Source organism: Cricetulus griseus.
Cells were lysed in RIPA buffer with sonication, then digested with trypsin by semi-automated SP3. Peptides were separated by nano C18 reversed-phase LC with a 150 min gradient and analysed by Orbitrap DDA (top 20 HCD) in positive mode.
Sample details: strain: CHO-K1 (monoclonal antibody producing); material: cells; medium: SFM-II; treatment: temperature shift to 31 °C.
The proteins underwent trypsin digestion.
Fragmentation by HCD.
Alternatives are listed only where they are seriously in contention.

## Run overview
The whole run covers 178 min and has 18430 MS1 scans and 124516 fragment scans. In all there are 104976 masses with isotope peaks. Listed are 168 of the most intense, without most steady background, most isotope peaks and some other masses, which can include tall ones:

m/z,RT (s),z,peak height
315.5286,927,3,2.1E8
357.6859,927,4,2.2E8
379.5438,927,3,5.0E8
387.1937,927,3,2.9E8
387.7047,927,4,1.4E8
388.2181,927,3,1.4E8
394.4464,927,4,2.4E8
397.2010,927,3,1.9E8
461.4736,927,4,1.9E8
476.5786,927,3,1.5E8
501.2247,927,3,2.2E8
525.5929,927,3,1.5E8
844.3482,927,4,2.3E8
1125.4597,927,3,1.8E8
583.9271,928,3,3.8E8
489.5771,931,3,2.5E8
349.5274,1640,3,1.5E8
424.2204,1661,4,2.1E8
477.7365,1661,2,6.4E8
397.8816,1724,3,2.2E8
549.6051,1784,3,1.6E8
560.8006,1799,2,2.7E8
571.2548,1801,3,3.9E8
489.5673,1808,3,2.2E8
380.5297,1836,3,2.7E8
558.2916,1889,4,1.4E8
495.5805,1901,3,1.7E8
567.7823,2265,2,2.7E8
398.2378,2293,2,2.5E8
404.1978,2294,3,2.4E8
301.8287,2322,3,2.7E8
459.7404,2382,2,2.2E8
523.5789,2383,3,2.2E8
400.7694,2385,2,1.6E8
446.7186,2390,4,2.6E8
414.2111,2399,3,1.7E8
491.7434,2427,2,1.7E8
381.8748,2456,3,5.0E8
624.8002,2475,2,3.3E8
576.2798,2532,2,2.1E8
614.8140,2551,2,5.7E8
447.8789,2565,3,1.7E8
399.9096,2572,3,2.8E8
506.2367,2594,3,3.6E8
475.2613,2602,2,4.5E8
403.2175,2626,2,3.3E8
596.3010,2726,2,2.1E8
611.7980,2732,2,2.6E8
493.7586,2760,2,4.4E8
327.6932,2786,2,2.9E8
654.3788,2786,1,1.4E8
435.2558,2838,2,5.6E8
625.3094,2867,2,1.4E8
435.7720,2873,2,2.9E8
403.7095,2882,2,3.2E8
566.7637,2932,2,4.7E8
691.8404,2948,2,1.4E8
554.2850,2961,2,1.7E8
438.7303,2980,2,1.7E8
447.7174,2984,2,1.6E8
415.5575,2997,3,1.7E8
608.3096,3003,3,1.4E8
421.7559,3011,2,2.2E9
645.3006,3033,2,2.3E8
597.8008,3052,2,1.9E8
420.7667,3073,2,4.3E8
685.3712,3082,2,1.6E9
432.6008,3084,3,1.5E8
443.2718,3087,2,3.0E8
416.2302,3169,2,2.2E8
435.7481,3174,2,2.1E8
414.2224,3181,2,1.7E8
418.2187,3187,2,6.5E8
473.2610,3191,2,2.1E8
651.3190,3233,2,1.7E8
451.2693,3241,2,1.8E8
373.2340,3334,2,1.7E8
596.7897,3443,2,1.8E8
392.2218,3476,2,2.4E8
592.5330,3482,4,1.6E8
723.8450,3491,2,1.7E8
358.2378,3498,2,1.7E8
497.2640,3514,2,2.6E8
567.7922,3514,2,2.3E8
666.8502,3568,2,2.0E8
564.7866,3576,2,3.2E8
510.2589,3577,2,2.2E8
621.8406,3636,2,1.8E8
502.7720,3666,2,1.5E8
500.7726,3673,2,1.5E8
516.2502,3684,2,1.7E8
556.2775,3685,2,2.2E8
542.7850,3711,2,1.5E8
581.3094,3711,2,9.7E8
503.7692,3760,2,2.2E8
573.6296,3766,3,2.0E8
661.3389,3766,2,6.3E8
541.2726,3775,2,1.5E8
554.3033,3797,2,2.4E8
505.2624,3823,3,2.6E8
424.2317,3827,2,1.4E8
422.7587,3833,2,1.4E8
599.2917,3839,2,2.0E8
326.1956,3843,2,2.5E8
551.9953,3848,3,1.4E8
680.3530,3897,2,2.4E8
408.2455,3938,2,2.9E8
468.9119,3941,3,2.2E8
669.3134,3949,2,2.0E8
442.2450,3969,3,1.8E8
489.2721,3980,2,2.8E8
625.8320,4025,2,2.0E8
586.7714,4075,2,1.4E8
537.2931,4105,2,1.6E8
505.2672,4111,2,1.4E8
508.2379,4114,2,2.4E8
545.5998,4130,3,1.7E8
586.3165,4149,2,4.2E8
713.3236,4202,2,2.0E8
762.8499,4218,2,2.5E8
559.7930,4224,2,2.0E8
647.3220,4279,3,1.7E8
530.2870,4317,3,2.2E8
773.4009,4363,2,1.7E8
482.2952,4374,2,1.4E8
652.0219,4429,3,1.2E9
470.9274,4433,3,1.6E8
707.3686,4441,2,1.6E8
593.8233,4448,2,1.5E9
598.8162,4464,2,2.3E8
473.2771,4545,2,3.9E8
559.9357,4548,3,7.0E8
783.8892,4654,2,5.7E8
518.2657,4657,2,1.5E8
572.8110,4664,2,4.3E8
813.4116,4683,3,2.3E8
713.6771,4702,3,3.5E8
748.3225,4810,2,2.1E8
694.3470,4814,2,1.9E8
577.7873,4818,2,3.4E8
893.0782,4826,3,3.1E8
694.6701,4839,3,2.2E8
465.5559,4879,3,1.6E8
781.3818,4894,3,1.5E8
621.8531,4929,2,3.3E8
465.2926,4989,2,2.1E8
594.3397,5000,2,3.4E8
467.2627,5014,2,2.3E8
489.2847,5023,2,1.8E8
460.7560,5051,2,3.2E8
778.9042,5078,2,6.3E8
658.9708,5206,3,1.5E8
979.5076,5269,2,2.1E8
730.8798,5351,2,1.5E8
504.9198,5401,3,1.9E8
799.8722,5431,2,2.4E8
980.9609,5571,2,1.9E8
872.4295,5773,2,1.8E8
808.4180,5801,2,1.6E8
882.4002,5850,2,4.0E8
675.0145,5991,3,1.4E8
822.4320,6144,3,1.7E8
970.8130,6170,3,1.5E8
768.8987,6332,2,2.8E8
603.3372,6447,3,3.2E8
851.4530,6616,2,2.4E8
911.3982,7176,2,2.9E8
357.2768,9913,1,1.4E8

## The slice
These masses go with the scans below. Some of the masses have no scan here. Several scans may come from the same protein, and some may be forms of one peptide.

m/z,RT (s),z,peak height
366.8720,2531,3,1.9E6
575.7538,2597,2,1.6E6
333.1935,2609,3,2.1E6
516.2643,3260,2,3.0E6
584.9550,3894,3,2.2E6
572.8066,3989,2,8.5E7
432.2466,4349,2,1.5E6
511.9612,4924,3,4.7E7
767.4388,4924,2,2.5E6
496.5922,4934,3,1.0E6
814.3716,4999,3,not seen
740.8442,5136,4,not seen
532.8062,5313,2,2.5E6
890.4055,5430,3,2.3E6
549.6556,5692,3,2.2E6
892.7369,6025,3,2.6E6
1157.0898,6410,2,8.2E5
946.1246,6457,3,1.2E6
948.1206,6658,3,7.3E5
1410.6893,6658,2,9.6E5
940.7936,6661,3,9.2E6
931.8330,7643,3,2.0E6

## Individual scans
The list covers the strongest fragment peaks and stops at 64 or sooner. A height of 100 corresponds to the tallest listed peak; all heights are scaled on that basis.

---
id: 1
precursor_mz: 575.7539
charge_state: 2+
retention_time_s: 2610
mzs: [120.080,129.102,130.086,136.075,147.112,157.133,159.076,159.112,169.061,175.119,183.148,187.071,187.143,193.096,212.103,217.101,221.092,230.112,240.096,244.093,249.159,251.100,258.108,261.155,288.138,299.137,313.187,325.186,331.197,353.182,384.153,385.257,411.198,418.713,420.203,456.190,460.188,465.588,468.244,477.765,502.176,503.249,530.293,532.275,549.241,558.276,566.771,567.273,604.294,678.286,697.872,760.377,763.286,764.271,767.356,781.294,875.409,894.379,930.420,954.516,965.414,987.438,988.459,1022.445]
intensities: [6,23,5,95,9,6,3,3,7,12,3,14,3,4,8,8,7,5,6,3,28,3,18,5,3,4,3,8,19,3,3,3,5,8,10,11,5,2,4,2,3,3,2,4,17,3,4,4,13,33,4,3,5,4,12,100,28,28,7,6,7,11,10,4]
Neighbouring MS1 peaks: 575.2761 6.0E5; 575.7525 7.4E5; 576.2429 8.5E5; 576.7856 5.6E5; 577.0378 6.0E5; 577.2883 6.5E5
Peptide call: YGYYTGDPSK (very strong)
From: Glutathione S-transferase 3, mitochondrial (Mgst3, G3HPP3)
Peaks accounted for: 129.102 (y1-H2O), 130.086 (y1-NH3), 136.075 (Imm-Y), 147.112 (y1), 193.096 (a2), 221.092 (b2), 313.187 (y3-H2O), 331.197 (y3), 384.153 (b3), 503.249 (y5), 604.294 (y6), 767.356 (y7), 930.420 (y8), 987.438 (y9)

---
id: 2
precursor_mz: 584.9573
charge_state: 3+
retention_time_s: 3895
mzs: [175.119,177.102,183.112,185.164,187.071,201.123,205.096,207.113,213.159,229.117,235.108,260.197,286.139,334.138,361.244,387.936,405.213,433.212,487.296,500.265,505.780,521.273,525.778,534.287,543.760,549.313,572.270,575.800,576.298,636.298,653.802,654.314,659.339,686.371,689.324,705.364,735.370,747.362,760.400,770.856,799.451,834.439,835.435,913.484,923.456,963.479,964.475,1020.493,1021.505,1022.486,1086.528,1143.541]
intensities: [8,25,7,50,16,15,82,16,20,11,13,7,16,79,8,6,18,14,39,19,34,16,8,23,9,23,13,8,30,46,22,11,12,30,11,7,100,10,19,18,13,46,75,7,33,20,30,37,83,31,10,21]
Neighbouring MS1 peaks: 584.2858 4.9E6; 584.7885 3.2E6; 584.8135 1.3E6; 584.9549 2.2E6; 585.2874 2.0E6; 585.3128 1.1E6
Peptide call: VLYAYGYYTGDPSKR (very strong)
From: Glutathione S-transferase 3, mitochondrial (Mgst3, G3HPP3)
Peaks accounted for: 175.119 (y1), 185.164 (a2), 213.159 (b2), 487.296 (y4), 543.760 (y9 2+), 572.270 (y10 2+), 653.802 (y11 2+), 659.339 (y6), 689.324 (y12 2+), 760.400 (y7), 770.856 (y13 2+), 923.456 (y8), 1086.528 (y9), 1143.541 (y10)

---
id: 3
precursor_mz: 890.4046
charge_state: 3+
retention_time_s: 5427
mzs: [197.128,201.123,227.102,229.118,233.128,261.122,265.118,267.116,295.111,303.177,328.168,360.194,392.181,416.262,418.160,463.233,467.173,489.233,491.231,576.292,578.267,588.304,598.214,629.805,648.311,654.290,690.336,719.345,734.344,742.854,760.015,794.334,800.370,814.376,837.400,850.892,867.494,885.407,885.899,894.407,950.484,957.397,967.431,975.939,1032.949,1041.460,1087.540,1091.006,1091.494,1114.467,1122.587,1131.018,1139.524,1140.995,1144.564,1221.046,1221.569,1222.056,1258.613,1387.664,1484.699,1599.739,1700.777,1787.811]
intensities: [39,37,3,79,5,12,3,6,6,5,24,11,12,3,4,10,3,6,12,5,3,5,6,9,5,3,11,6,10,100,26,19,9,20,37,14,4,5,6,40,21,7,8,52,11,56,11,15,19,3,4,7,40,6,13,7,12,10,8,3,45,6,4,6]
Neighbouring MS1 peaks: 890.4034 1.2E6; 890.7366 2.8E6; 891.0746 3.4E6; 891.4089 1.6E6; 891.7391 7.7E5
Peptide call: VEYPVMYSTDPENGHIFNC[Carbamidomethyl]IQR (very strong)
From: Glutathione S-transferase 3, mitochondrial (Mgst3, G3HPP3)
Peaks accounted for: 197.128 (int. PV), 201.123 (a2), 227.102 (int. PE), 229.118 (b2), 233.128 (int. YP-CO), 261.122 (int. YP), 267.116 (int. MY-CO), 295.111 (int. MY), 303.177 (y2), 328.168 (int. PVM), 360.194 (int. YPV), 392.181 (b3), 416.262 (y3), 467.173 (int. YSTD), 489.233 (b4), 491.231 (int. YPVM), 576.292 (y4), 578.267 (int. PVMYS), 588.304 (b5), 629.805 (y10 2+), 648.311 (int. PENGHI), 690.336 (y5), 719.345 (b6), 734.344 (y12-NH3 2+), 742.854 (y12 2+), 760.015 (y19 3+), 800.370 (y13 2+), 814.376 (y20 3+), 837.400 (y6), 850.892 (y14 2+), 885.407 (y15-H2O 2+), 885.899 (y15-NH3 2+), 894.407 (y15 2+), 950.484 (y7), 967.431 (y16-NH3 2+), 975.939 (y16 2+), 1032.949 (y17-NH3 2+), 1041.460 (y17 2+), 1087.540 (y8), 1091.006 (y18 2+), 1131.018 (y19-NH3 2+), 1139.524 (y19 2+), 1144.564 (y9), 1221.046 (y20 2+), 1258.613 (y10), 1387.664 (y11), 1484.699 (y12), 1599.739 (y13), 1700.777 (y14), 1787.811 (y15)

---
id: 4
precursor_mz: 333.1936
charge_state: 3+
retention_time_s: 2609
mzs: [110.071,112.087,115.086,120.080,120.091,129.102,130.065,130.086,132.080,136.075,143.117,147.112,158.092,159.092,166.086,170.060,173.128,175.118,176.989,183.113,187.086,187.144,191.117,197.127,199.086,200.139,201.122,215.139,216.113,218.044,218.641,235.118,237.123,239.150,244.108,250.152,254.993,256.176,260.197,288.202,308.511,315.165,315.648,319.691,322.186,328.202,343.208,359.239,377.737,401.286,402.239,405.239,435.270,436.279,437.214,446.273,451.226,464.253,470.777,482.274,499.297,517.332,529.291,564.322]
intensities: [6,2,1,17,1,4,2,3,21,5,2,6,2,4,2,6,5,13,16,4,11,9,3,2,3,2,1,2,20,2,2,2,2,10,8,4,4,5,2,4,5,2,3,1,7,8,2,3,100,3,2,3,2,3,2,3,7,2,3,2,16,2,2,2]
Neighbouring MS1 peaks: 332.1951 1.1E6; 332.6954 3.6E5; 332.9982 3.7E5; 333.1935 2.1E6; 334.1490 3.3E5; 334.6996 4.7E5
Peptide call: GWVRPGLGR (very strong)
From: Glutathione S-transferase 3, mitochondrial (Mgst3, G3HPP3)
Peaks accounted for: 112.087 (Imm-R-NH3), 158.092 (y1-NH3), 159.092 (Imm-W), 175.118 (y1), 216.113 (a2), 244.108 (b2), 250.152 (y5 2+), 256.176 (int. VR), 319.691 (y6-NH3 2+), 328.202 (y6 2+), 377.737 (y7 2+), 470.777 (y8 2+), 482.274 (y5-NH3), 499.297 (y5)

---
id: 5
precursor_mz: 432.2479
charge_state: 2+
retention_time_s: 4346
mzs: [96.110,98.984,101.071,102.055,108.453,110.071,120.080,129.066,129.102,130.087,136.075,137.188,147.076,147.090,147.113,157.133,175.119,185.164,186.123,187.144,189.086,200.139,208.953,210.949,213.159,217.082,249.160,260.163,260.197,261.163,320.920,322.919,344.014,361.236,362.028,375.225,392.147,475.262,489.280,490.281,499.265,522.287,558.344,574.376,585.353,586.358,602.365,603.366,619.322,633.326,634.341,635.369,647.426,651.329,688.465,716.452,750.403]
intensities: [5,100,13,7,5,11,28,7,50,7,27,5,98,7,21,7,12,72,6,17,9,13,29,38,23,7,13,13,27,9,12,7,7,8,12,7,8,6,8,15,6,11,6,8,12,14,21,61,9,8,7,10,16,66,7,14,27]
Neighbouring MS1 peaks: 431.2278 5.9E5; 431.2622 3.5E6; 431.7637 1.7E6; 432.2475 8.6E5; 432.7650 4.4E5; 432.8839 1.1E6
Peptide call: LVEFDLK (very strong)
From: Phenylalanine--tRNA ligase, mitochondrial (I79_003078, G3GZ27)
Peaks accounted for: 102.055 (Imm-E), 120.080 (Imm-F), 129.102 (y1-H2O), 130.087 (y1-NH3), 147.113 (y1), 185.164 (a2), 213.159 (b2), 260.197 (y2), 375.225 (y3), 392.147 (int. EFD), 522.287 (y4), 633.326 (y5-H2O), 651.329 (y5), 750.403 (y6)

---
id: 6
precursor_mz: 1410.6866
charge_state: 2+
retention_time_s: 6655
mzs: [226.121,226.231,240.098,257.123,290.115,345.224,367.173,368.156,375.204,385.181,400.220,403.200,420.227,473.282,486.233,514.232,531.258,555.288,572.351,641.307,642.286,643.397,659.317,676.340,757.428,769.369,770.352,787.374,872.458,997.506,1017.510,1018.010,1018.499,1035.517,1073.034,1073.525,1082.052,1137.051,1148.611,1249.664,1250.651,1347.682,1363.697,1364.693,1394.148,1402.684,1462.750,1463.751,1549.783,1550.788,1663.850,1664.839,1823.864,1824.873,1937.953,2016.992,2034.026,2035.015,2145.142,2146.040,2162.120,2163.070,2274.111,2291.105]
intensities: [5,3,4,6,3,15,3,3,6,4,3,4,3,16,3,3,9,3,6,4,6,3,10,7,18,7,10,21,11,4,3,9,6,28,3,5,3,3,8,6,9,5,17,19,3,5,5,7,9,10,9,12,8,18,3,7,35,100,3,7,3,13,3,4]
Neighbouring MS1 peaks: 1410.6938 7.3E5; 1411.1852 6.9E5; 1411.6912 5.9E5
Peptide call: MTGLQQQPLC[Carbamidomethyl]NSVNTIYDNAVQGLR (very strong)
From: Leucine-rich repeat-containing protein 59 (Lrrc59, A0A3L7HDV9)
Peaks accounted for: 257.123 (int. QQ), 290.115 (b3), 345.224 (y3), 375.204 (a4), 385.181 (int. QQQ), 400.220 (int. TGLQ), 403.200 (b4), 473.282 (y4), 514.232 (b5-NH3), 531.258 (b5), 572.351 (y5), 641.307 (b6-H2O), 642.286 (b6-NH3), 643.397 (y6), 659.317 (b6), 757.428 (y7), 769.369 (b7-H2O), 770.352 (b7-NH3), 787.374 (b7), 872.458 (y8), 997.506 (b9), 1017.510 (y18 2+), 1018.499 (y9-NH3), 1035.517 (y9), 1073.034 (y19-NH3 2+), 1137.051 (y20-NH3 2+), 1148.611 (y10), 1249.664 (y11), 1363.697 (y12), 1364.693 (y12 isotope), 1462.750 (y13), 1463.751 (y13 isotope), 1549.783 (y14), 1550.788 (y14 isotope), 1663.850 (y15), 1664.839 (y15 isotope), 1823.864 (y16), 2016.992 (y18-NH3), 2034.026 (y18)

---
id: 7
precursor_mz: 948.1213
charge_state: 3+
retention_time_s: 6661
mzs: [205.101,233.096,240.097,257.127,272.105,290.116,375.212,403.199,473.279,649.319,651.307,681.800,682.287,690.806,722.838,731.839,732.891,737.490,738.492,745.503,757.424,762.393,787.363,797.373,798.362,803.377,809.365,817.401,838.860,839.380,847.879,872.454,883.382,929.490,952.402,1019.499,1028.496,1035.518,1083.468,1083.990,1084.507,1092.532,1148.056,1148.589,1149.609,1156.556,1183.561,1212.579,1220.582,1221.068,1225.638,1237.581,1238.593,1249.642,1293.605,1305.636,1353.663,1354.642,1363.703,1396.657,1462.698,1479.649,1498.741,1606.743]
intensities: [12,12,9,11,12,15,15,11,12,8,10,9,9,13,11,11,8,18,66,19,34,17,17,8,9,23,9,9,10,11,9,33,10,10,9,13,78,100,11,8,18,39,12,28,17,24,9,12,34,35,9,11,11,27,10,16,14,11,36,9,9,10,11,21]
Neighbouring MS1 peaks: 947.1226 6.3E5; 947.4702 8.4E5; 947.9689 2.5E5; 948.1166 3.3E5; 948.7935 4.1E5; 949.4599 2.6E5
Peptide call: none found

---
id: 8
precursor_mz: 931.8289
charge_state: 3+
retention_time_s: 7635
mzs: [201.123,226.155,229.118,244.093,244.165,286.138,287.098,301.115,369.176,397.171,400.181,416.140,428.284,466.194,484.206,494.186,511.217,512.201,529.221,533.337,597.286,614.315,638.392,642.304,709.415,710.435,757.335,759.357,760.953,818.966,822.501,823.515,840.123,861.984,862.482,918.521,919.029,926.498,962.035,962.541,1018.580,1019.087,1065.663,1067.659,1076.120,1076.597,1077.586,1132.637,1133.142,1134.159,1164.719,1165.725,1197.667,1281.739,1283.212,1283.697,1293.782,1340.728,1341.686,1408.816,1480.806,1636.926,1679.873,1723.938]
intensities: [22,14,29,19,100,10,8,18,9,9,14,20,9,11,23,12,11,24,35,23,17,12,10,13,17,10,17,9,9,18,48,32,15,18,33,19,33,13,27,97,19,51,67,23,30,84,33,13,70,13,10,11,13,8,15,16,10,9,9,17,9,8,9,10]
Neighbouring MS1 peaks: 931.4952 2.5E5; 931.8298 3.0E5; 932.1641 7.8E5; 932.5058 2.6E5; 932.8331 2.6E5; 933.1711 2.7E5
Peptide call: LDGNELDLSLSDLN[Deamidated]EVPVKELAALPK (very strong)
From: Leucine-rich repeat-containing protein 59 (Lrrc59, A0A3L7HDV9)
Peaks accounted for: 201.123 (a2), 226.155 (y2-H2O), 229.118 (b2), 244.093 (int. NE), 244.165 (y2), 286.138 (b3), 287.098 (int. DGN), 301.115 (int. GNE), 400.181 (b4), 416.140 (int. DGNE), 428.284 (y4), 511.217 (b5-H2O), 512.201 (b5-NH3), 529.221 (b5), 533.337 (y10 2+), 614.315 (a6), 638.392 (y12-H2O 2+), 642.304 (b6), 757.335 (b7), 818.966 (y15 2+), 862.482 (y16 2+), 919.029 (y17 2+), 962.541 (y18 2+), 1019.087 (y19 2+), 1065.663 (y10), 1076.597 (y20 2+), 1133.142 (y21 2+), 1164.719 (y11), 1165.725 (y11 isotope), 1197.667 (y22 2+), 1283.212 (y24 2+), 1293.782 (y12), 1408.816 (y13), 1636.926 (y15), 1723.938 (y16)

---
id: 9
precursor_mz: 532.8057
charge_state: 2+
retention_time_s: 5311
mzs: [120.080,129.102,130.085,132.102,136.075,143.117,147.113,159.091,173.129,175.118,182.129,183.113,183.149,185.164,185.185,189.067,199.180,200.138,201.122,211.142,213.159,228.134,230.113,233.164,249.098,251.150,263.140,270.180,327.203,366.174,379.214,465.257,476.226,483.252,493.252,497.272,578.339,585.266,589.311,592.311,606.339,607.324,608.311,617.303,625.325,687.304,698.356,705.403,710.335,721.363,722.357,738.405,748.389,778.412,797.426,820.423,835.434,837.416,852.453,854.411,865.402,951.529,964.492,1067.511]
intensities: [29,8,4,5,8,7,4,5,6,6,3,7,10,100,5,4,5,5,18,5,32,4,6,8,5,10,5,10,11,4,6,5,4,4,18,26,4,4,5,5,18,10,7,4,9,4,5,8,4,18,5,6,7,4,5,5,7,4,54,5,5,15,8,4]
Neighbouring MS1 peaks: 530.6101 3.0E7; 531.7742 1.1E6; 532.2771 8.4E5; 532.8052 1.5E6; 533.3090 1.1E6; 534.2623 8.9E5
Peptide call: LVNLQHLDL (very strong)
From: Leucine-rich repeat-containing protein 59 (Lrrc59, A0A3L7HDV9)
Peaks accounted for: 132.102 (y1), 185.164 (a2), 200.138 (int. NL-CO), 213.159 (b2), 228.134 (int. NL), 251.150 (int. HL), 327.203 (b3), 366.174 (int. HLD), 493.252 (int. NLQH), 497.272 (y4), 607.324 (y5-H2O), 608.311 (y5-NH3), 625.325 (y5), 705.403 (b6), 738.405 (y6), 835.434 (y7-NH3), 852.453 (y7), 951.529 (y8)

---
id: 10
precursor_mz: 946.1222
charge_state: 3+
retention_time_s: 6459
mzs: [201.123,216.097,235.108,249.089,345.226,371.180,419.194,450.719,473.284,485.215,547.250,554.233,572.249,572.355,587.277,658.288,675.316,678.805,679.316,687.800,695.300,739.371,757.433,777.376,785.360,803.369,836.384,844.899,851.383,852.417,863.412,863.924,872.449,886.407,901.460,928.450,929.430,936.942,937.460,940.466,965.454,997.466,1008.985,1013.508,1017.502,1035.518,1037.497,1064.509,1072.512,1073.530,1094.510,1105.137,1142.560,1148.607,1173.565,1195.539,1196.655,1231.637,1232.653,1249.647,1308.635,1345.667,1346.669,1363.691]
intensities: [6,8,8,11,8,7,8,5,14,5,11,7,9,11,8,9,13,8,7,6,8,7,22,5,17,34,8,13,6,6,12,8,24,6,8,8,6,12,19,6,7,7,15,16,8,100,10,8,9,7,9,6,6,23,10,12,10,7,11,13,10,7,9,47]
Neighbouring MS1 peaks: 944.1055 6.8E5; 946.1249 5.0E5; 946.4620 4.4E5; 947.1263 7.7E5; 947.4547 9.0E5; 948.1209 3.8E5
Against scan 6, this peptide measures about 15.99 Da heavier. Recurring here: scan 6's y5, y7, y8, y9, y10, y11, y12 and y18 2+. Shifted by that mass: that scan's b4 to 419.194, b5 to 547.250, b6 to 675.316, b7 to 803.369, b9 to 1013.508.
Peptide call: M[Oxidation]TGLQQQPLC[Carbamidomethyl]NSVNTIYDNAVQGLR (very strong)
From: Leucine-rich repeat-containing protein 59 (Lrrc59, A0A3L7HDV9)
Peaks accounted for: 216.097 (int. NT), 249.089 (b2), 345.226 (y3), 419.194 (b4), 473.284 (y4), 485.215 (int. PLC[Carbamidomethyl]N), 547.250 (b5), 572.249 (int. PLC[Carbamidomethyl]NS), 572.355 (y5), 658.288 (b6-NH3), 675.316 (b6), 739.371 (b7-CH4SO), 757.433 (y7), 785.360 (b7-H2O), 803.369 (b7), 872.449 (y8), 940.466 (prec-NH3 3+), 1008.985 (y18-NH3 2+), 1013.508 (b9), 1017.502 (y18 2+), 1035.518 (y9), 1072.512 (y19-H2O 2+), 1148.607 (y10), 1231.637 (y11-H2O), 1249.647 (y11), 1345.667 (y12-H2O), 1346.669 (y12-NH3), 1363.691 (y12)

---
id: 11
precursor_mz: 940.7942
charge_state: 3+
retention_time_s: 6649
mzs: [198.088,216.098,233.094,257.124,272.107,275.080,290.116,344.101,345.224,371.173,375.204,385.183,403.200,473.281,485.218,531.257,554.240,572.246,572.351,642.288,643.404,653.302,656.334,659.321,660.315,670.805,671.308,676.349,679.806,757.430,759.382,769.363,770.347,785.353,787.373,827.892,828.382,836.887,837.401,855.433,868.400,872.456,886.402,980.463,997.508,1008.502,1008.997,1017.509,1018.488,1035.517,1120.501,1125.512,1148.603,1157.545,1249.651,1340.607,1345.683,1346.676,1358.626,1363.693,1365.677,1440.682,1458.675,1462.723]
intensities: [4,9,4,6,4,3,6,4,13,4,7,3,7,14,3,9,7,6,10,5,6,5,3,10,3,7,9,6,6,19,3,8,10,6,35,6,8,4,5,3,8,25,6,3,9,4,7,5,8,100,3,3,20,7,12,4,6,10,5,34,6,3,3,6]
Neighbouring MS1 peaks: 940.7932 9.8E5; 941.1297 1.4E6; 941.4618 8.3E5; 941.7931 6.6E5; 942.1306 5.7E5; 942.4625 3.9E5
The same neutral mass as scan 6, in a different charge state and at about the same time. Shared peaks include scan 6's y5, y7, y8, y9, y10, y11, y12 and y18 2+.
Peptide call: MTGLQQQPLC[Carbamidomethyl]NSVNTIYDNAVQGLR (very strong)
From: Leucine-rich repeat-containing protein 59 (Lrrc59, A0A3L7HDV9)
Peaks accounted for: 198.088 (int. NT-H2O), 216.098 (int. NT), 233.094 (b2), 257.124 (int. QQ), 272.107 (b3-H2O), 275.080 (int. C[Carbamidomethyl]N), 290.116 (b3), 345.224 (y3), 371.173 (int. PLC[Carbamidomethyl]), 375.204 (a4), 385.183 (int. QQQ), 403.200 (b4), 473.281 (y4), 485.218 (int. PLC[Carbamidomethyl]N), 531.257 (b5), 572.246 (int. PLC[Carbamidomethyl]NS), 572.351 (y5), 642.288 (b6-NH3), 659.321 (b6), 757.430 (y7), 759.382 (a7), 769.363 (b7-H2O), 770.347 (b7-NH3), 787.373 (b7), 855.433 (y8-NH3), 872.456 (y8), 997.508 (b9), 1008.502 (y18-H2O 2+), 1008.997 (y18-NH3 2+), 1017.509 (y18 2+), 1018.488 (y9-NH3), 1035.517 (y9), 1148.603 (y10), 1157.545 (b10), 1249.651 (y11), 1340.607 (b12-H2O), 1345.683 (y12-H2O), 1346.676 (y12-NH3), 1358.626 (b12), 1363.693 (y12)

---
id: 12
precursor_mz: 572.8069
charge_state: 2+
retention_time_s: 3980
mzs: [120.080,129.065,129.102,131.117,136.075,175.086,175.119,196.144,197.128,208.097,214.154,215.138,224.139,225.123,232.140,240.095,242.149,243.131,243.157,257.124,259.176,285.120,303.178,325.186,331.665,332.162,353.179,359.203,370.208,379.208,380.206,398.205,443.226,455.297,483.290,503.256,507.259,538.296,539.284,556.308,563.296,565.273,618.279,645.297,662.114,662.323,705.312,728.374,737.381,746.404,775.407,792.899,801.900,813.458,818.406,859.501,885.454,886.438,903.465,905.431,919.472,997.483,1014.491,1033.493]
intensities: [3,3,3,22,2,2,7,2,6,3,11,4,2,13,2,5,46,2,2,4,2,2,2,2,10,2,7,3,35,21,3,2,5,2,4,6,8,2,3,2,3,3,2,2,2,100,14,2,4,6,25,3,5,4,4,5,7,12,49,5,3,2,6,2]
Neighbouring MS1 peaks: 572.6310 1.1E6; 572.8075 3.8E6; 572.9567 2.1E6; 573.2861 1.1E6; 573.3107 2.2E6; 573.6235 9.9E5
Peptide call: LQQLPADFGR (very strong)
From: Leucine-rich repeat-containing protein 59 (Lrrc59, A0A3L7HDV9)
Peaks accounted for: 120.080 (Imm-F), 175.119 (y1), 214.154 (a2), 224.139 (b2-H2O), 225.123 (b2-NH3), 232.140 (y2), 242.149 (b2), 257.124 (int. QQ), 331.665 (y6 2+), 353.179 (b3-NH3), 370.208 (b3), 379.208 (y3), 443.226 (y8-H2O 2+), 455.297 (a4), 483.290 (b4), 507.259 (y9-H2O 2+), 565.273 (y5), 645.297 (y6-NH3), 662.323 (y6), 775.407 (y7), 885.454 (y8-H2O), 886.438 (y8-NH3), 903.465 (y8), 1014.491 (y9-NH3)

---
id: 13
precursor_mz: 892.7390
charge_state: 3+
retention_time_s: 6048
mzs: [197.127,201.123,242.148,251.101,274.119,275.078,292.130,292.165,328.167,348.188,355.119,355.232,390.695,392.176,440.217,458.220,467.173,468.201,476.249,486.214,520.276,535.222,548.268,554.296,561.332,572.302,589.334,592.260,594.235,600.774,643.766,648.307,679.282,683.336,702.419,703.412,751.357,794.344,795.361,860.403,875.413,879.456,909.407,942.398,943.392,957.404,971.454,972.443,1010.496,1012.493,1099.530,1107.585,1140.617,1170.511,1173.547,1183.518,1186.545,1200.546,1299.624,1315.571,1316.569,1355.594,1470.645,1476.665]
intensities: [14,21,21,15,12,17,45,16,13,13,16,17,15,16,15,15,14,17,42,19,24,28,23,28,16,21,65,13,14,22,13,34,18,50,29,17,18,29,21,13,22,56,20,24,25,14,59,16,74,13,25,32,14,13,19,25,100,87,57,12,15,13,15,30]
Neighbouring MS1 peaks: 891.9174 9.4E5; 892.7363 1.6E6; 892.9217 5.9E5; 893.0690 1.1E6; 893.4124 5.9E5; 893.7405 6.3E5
Peptide call: YKVEYPVMYSTDPENGHIFNC[Carbamidomethyl]I (very strong)
From: Glutathione S-transferase 3, mitochondrial (Mgst3, G3HPP3)
Peaks accounted for: 274.119 (y2-H2O), 292.130 (y2), 292.165 (b2), 328.167 (int. PVM), 390.695 (b6 2+), 467.173 (int. YSTD), 520.276 (b4), 535.222 (int. PENGH), 592.260 (y10-NH3 2+), 600.774 (y10 2+), 648.307 (int. PENGHI), 683.336 (b5), 860.403 (y7), 879.456 (b7), 1010.496 (b8), 1173.547 (b9), 1183.518 (y10-NH3), 1200.546 (y10), 1315.571 (y11), 1316.569 (y11 isotope), 1476.665 (b12)

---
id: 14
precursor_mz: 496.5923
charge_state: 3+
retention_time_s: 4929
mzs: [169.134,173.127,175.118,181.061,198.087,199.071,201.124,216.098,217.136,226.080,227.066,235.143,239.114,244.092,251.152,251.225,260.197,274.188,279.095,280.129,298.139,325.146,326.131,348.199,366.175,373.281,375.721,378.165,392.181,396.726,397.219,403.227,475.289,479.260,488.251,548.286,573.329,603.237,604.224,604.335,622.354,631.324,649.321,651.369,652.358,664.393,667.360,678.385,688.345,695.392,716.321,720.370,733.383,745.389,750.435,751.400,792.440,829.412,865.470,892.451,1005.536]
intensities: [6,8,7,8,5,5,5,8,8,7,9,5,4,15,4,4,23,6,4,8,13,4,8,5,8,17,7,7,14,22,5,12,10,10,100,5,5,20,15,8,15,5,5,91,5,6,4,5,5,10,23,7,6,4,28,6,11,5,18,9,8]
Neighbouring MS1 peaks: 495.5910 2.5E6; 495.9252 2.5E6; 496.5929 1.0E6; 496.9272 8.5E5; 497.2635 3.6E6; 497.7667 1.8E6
Peptide call: LMTHLFGDGLEVR (strong)
From: Phenylalanine--tRNA ligase, mitochondrial (I79_003078, G3GZ27)
Peaks accounted for: 175.118 (y1), 217.136 (a2), 274.188 (y2), 403.227 (y3), 573.329 (y5), 745.389 (y7), 892.451 (y8), 1005.536 (y9)

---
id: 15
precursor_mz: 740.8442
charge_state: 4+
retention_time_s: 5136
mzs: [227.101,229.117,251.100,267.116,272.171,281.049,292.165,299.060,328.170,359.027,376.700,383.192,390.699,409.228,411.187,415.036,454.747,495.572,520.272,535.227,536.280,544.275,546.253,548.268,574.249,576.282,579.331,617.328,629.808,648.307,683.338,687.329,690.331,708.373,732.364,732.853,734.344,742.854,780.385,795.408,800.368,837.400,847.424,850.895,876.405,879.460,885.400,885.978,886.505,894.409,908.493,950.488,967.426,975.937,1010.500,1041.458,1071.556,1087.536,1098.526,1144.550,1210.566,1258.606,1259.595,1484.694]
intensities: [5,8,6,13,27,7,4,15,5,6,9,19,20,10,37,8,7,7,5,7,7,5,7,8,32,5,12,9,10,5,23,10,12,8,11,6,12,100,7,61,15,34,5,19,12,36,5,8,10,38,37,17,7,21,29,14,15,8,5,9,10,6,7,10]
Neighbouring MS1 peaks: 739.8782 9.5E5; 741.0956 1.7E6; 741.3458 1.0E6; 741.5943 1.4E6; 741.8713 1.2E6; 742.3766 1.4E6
Compared with scan 13, this peptide measures about 284.15 Da heavier. The peaks in common include that scan's b2, b4, b5, b6 2+, b7 and b8. Shifted by that mass, divided by the ion's charge: scan 13's y2 to 576.282 (y4 here), y7 to 1144.550 (y9 here), y10 to 1484.694 (y12 here), y10 2+ to 742.854 (y12 2+ here).
Peptide call: YKVEYPVMYSTDPENGHIFNC[Carbamidomethyl]IQR (very strong)
From: Glutathione S-transferase 3, mitochondrial (Mgst3, G3HPP3)
Peaks accounted for: 227.101 (int. PE), 229.117 (int. VE), 251.100 (int. YS), 292.165 (b2), 328.170 (int. PVM), 390.699 (b6 2+), 495.572 (y12 3+), 520.272 (b4), 535.227 (int. IFNC[Carbamidomethyl]), 544.275 (y8 2+), 576.282 (y4), 629.808 (y10 2+), 648.307 (int. PENGHI), 683.338 (b5), 690.331 (y5), 734.344 (y12-NH3 2+), 742.854 (y12 2+), 780.385 (b6), 800.368 (y13 2+), 837.400 (y6), 850.895 (y14 2+), 879.460 (b7), 885.400 (y15-H2O 2+), 894.409 (y15 2+), 950.488 (y7), 967.426 (y16-NH3 2+), 975.937 (y16 2+), 1010.500 (b8), 1041.458 (y17 2+), 1087.536 (y8), 1144.550 (y9), 1258.606 (y10), 1484.694 (y12)

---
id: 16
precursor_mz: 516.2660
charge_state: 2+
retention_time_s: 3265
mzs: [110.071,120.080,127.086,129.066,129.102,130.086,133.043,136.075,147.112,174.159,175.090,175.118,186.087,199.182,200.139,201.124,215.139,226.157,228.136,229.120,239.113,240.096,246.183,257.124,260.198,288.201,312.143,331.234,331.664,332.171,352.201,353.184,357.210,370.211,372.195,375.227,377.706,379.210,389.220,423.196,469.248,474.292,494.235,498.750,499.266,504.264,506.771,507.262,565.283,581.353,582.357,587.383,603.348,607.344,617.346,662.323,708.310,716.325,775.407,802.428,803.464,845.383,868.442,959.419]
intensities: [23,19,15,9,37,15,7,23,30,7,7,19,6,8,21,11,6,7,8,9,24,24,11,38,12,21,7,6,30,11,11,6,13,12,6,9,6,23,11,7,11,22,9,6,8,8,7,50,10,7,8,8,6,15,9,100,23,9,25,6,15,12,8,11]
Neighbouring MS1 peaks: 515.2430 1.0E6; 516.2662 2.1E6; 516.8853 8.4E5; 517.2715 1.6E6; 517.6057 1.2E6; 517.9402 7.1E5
Against scan 12, this peptide measures about 113.08 Da lighter. Shared peaks include that scan's y1, y3, y6, y6 2+ and y7. Moved by the same mass: that scan's b3 to 257.124 (b2 here), b4 to 370.211 (b3 here).
Peptide call: QQLPADFGR (very strong)
From: Leucine-rich repeat-containing protein 59 (Lrrc59, A0A3L7HDV9)
Peaks accounted for: 120.080 (Imm-F), 175.118 (y1), 239.113 (b2-H2O), 240.096 (b2-NH3), 257.124 (b2), 331.664 (y6 2+), 352.201 (b3-H2O), 353.184 (b3-NH3), 370.211 (b3), 379.210 (y3), 494.235 (y4), 507.262 (prec-H2O 2+), 662.323 (y6), 775.407 (y7)

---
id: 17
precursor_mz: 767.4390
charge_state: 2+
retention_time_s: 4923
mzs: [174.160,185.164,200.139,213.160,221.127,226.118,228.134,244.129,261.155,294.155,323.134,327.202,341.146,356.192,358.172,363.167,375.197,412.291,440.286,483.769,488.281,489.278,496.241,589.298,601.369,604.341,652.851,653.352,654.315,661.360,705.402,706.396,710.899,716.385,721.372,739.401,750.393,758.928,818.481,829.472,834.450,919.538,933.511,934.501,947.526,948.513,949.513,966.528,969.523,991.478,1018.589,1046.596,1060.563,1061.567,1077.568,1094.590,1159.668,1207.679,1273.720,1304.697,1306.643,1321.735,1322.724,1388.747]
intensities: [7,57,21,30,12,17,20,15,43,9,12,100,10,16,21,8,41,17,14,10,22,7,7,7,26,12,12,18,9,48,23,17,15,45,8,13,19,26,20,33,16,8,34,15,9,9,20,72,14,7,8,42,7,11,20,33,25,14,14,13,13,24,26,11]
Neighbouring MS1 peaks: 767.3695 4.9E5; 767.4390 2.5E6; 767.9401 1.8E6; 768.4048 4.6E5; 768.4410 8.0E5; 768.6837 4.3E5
Compared with scan 9, this peptide measures about 469.27 Da heavier. Recurring here: that scan's b2, b3 and b6. Moved by the same mass: that scan's y1 to 601.369 (y5 here), y4 to 966.528 (y8 here), y5 to 1094.590 (y9 here), y6 to 1207.679 (y10 here), y7 to 1321.735 (y11 here).
Peptide call: LVNLQHLDLLNNK (very strong)
From: Leucine-rich repeat-containing protein 59 (Lrrc59, A0A3L7HDV9)
Peaks accounted for: 185.164 (a2), 200.139 (int. NL-CO), 213.160 (b2), 228.134 (int. NL), 244.129 (y2-NH3), 261.155 (y2), 327.202 (b3), 356.192 (int. NLQ), 358.172 (y3-NH3), 375.197 (y3), 412.291 (a4), 440.286 (b4), 483.769 (y8 2+), 488.281 (y4), 601.369 (y5), 604.341 (y10 2+), 652.851 (y11-NH3 2+), 653.352 (y11-NH3 2+ isotope), 661.360 (y11 2+), 705.402 (b6), 710.899 (y12 2+), 716.385 (y6), 758.928 (prec-NH3 2+), 818.481 (b7), 829.472 (y7), 933.511 (b8), 948.513 (y8-H2O), 949.513 (y8-NH3), 966.528 (y8), 1046.596 (b9), 1077.568 (y9-NH3), 1094.590 (y9), 1159.668 (b10), 1207.679 (y10), 1273.720 (b11), 1304.697 (y11-NH3), 1321.735 (y11)

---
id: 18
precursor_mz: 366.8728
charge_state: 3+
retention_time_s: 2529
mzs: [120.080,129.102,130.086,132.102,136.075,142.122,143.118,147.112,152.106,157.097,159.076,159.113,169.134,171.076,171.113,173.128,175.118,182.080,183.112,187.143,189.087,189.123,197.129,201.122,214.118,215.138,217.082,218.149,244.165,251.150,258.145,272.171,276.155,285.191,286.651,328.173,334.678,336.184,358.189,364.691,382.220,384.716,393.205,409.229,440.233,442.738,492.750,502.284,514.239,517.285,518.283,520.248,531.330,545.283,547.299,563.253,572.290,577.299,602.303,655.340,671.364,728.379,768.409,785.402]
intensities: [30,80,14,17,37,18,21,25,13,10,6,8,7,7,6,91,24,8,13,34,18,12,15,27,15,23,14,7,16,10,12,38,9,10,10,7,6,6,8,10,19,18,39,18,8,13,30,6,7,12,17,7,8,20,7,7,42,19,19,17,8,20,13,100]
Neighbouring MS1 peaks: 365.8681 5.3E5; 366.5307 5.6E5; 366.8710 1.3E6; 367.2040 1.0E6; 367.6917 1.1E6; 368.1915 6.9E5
Peptide call: LTVGGVYHPR (very strong)
From: Glutathione S-transferase 3, mitochondrial (Mgst3, G3HPP3)
Peaks accounted for: 136.075 (Imm-Y), 175.118 (y1), 187.143 (a2), 197.129 (b2-H2O), 214.118 (int. VGG), 215.138 (b2), 258.145 (int. TVG), 272.171 (y2), 286.651 (y4 2+), 336.184 (y5 2+), 364.691 (y6 2+), 393.205 (y7 2+), 409.229 (y3), 442.738 (y8 2+), 572.290 (y4), 671.364 (y5), 728.379 (y6), 785.402 (y7)

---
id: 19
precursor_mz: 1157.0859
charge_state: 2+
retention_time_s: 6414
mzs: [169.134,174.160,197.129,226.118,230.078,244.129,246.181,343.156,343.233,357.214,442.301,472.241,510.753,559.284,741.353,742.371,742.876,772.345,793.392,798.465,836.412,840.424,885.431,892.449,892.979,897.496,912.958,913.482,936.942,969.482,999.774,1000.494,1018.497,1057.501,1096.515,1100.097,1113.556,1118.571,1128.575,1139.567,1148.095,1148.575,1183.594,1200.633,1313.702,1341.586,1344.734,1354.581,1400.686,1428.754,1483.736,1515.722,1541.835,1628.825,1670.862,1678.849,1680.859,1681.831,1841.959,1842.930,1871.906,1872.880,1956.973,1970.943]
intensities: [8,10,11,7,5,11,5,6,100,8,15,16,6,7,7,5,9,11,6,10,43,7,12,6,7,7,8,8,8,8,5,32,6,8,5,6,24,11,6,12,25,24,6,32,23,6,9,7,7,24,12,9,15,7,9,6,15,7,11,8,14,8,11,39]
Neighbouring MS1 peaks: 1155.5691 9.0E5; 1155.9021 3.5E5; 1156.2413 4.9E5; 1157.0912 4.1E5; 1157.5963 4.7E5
Peptide call: DKLDGNELDLSLSDLNEVPVK (very strong)
From: Leucine-rich repeat-containing protein 59 (Lrrc59, A0A3L7HDV9)
Peaks accounted for: 169.134 (int. VP-CO), 197.129 (int. VP), 226.118 (b2-H2O), 244.129 (b2), 246.181 (y2), 343.233 (y3), 357.214 (b3), 442.301 (y4), 472.241 (b4), 772.345 (b7), 798.465 (y7), 885.431 (b8), 892.979 (y16 2+), 912.958 (y17-NH3 2+), 913.482 (y8), 1096.515 (b10-NH3), 1113.556 (b10), 1148.095 (prec-H2O 2+), 1148.575 (prec-NH3 2+), 1200.633 (y11), 1400.686 (b13), 1428.754 (y13), 1515.722 (b14), 1541.835 (y14), 1628.825 (b15), 1670.862 (y15), 1841.959 (y17), 1871.906 (b17), 1956.973 (y18), 1970.943 (b18)

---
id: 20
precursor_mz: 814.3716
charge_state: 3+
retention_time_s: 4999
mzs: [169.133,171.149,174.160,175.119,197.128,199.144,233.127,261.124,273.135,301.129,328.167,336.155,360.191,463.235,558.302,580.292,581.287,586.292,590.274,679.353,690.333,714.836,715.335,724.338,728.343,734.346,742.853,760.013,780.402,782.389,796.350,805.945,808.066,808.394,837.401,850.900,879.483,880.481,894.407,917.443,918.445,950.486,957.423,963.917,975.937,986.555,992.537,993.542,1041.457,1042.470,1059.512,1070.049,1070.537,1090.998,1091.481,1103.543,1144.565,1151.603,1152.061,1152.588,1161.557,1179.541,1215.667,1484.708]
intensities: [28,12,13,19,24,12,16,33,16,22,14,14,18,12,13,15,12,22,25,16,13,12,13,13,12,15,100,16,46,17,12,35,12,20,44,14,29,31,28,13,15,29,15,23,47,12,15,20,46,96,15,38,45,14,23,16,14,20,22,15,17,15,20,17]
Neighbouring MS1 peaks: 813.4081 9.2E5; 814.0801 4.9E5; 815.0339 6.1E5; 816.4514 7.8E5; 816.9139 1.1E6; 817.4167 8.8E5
Relative to scan 3, this peptide measures about 228.10 Da lighter. Recurring here: that scan's y9, y12, y12 2+, y15 2+, y16 2+, y17 2+, y18 2+ and y19 3+.
Peptide call: YPVMYSTDPENGHIFNC[Carbamidomethyl]IQR (very strong)
From: Glutathione S-transferase 3, mitochondrial (Mgst3, G3HPP3)
Peaks accounted for: 175.119 (y1), 233.127 (a2), 261.124 (b2), 328.167 (int. PVM), 360.191 (b3), 690.333 (y5), 734.346 (y12-NH3 2+), 742.853 (y12 2+), 760.013 (y19 3+), 837.401 (y6), 894.407 (y15 2+), 950.486 (y7), 975.937 (y16 2+), 1041.457 (y17 2+), 1090.998 (y18 2+), 1144.565 (y9), 1484.708 (y12)

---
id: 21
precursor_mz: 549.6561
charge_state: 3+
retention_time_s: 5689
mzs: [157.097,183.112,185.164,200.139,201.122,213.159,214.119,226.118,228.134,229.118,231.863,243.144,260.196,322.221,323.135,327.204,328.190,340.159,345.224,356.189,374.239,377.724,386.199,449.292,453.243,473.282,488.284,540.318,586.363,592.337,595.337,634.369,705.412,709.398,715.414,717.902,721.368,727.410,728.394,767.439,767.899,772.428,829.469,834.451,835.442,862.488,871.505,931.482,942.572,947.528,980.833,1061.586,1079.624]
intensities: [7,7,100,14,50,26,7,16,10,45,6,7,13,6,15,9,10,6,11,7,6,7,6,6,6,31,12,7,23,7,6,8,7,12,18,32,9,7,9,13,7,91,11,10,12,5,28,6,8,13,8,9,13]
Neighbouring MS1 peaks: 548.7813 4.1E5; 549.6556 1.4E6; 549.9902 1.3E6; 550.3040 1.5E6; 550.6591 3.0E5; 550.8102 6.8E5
Against scan 17, the neutral mass is about 113.08 Da heavier. The peaks in common include that scan's b2, b3 and b6. Moved by the same mass: that scan's y2 to 374.239 (y3 here), y3 to 488.284 (y4 here), y6 to 829.469 (y7 here), y7 to 942.572 (y8 here), y8 to 1079.624 (y9 here).
Peptide call: LVNLQHLDLLNNKL (very strong)
From: Leucine-rich repeat-containing protein 59 (Lrrc59, A0A3L7HDV9)
Peaks accounted for: 185.164 (a2), 213.159 (b2), 260.196 (y2), 327.204 (b3), 374.239 (y3), 488.284 (y4), 540.318 (y9 2+), 595.337 (y10-H2O 2+), 705.412 (b6), 709.398 (y12-NH3 2+), 717.902 (y12 2+), 767.439 (y13 2+), 829.469 (y7), 942.572 (y8), 1079.624 (y9)

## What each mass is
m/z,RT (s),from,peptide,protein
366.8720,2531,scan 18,LTVGGVYHPR,Mgst3
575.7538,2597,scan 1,YGYYTGDPSK,Mgst3
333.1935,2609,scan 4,GWVRPGLGR,Mgst3
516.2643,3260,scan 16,QQLPADFGR,Lrrc59
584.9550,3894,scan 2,VLYAYGYYTGDPSKR,Mgst3
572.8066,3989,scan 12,LQQLPADFGR,Lrrc59
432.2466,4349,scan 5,LVEFDLK,"Phenylalanine--tRNA ligase, mitochondrial (G3GZ27)"
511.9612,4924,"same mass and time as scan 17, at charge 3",LVNLQHLDLLNNK,Lrrc59
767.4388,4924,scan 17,LVNLQHLDLLNNK,Lrrc59
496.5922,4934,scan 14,LMTHLFGDGLEVR,"Phenylalanine--tRNA ligase, mitochondrial (G3GZ27)"
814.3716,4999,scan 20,YPVMYSTDPENGHIFNC[Carbamidomethyl]IQR,Mgst3
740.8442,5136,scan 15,YKVEYPVMYSTDPENGHIFNC[Carbamidomethyl]IQR,Mgst3
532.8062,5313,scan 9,LVNLQHLDL,Lrrc59
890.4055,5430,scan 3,VEYPVMYSTDPENGHIFNC[Carbamidomethyl]IQR,Mgst3
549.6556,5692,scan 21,LVNLQHLDLLNNKL,Lrrc59
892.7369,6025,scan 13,YKVEYPVMYSTDPENGHIFNC[Carbamidomethyl]I,Mgst3
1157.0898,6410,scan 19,DKLDGNELDLSLSDLNEVPVK,Lrrc59
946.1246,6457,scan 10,M[Oxidation]TGLQQQPLC[Carbamidomethyl]NSVNTIYDNAVQGLR,Lrrc59
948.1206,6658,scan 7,unassigned,-
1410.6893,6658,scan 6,MTGLQQQPLC[Carbamidomethyl]NSVNTIYDNAVQGLR,Lrrc59
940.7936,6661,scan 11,MTGLQQQPLC[Carbamidomethyl]NSVNTIYDNAVQGLR,Lrrc59
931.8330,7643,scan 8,LDGNELDLSLSDLN[Deamidated]EVPVKELAALPK,Lrrc59

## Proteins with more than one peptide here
- Scans 1, 2, 3, 4, 13, 15, 18 and 20: 8 peptides of Glutathione S-transferase 3, mitochondrial (Mgst3, G3HPP3). These scans cover residues 36-59, 75-84, 98-112 and 138-146 of its 152 residues.
- Scans 5 and 14: 2 peptides of Phenylalanine--tRNA ligase, mitochondrial (I79_003078, G3GZ27). These scans cover residues 238-244 and 250-262 of its 451 residues.
- Scans 6, 8, 9, 10, 11, 12, 16, 17, 19 and 21: 8 peptides of Leucine-rich repeat-containing protein 59 (Lrrc59, A0A3L7HDV9). These scans cover residues 13-40, 74-97 and 268-292 of its 307 residues.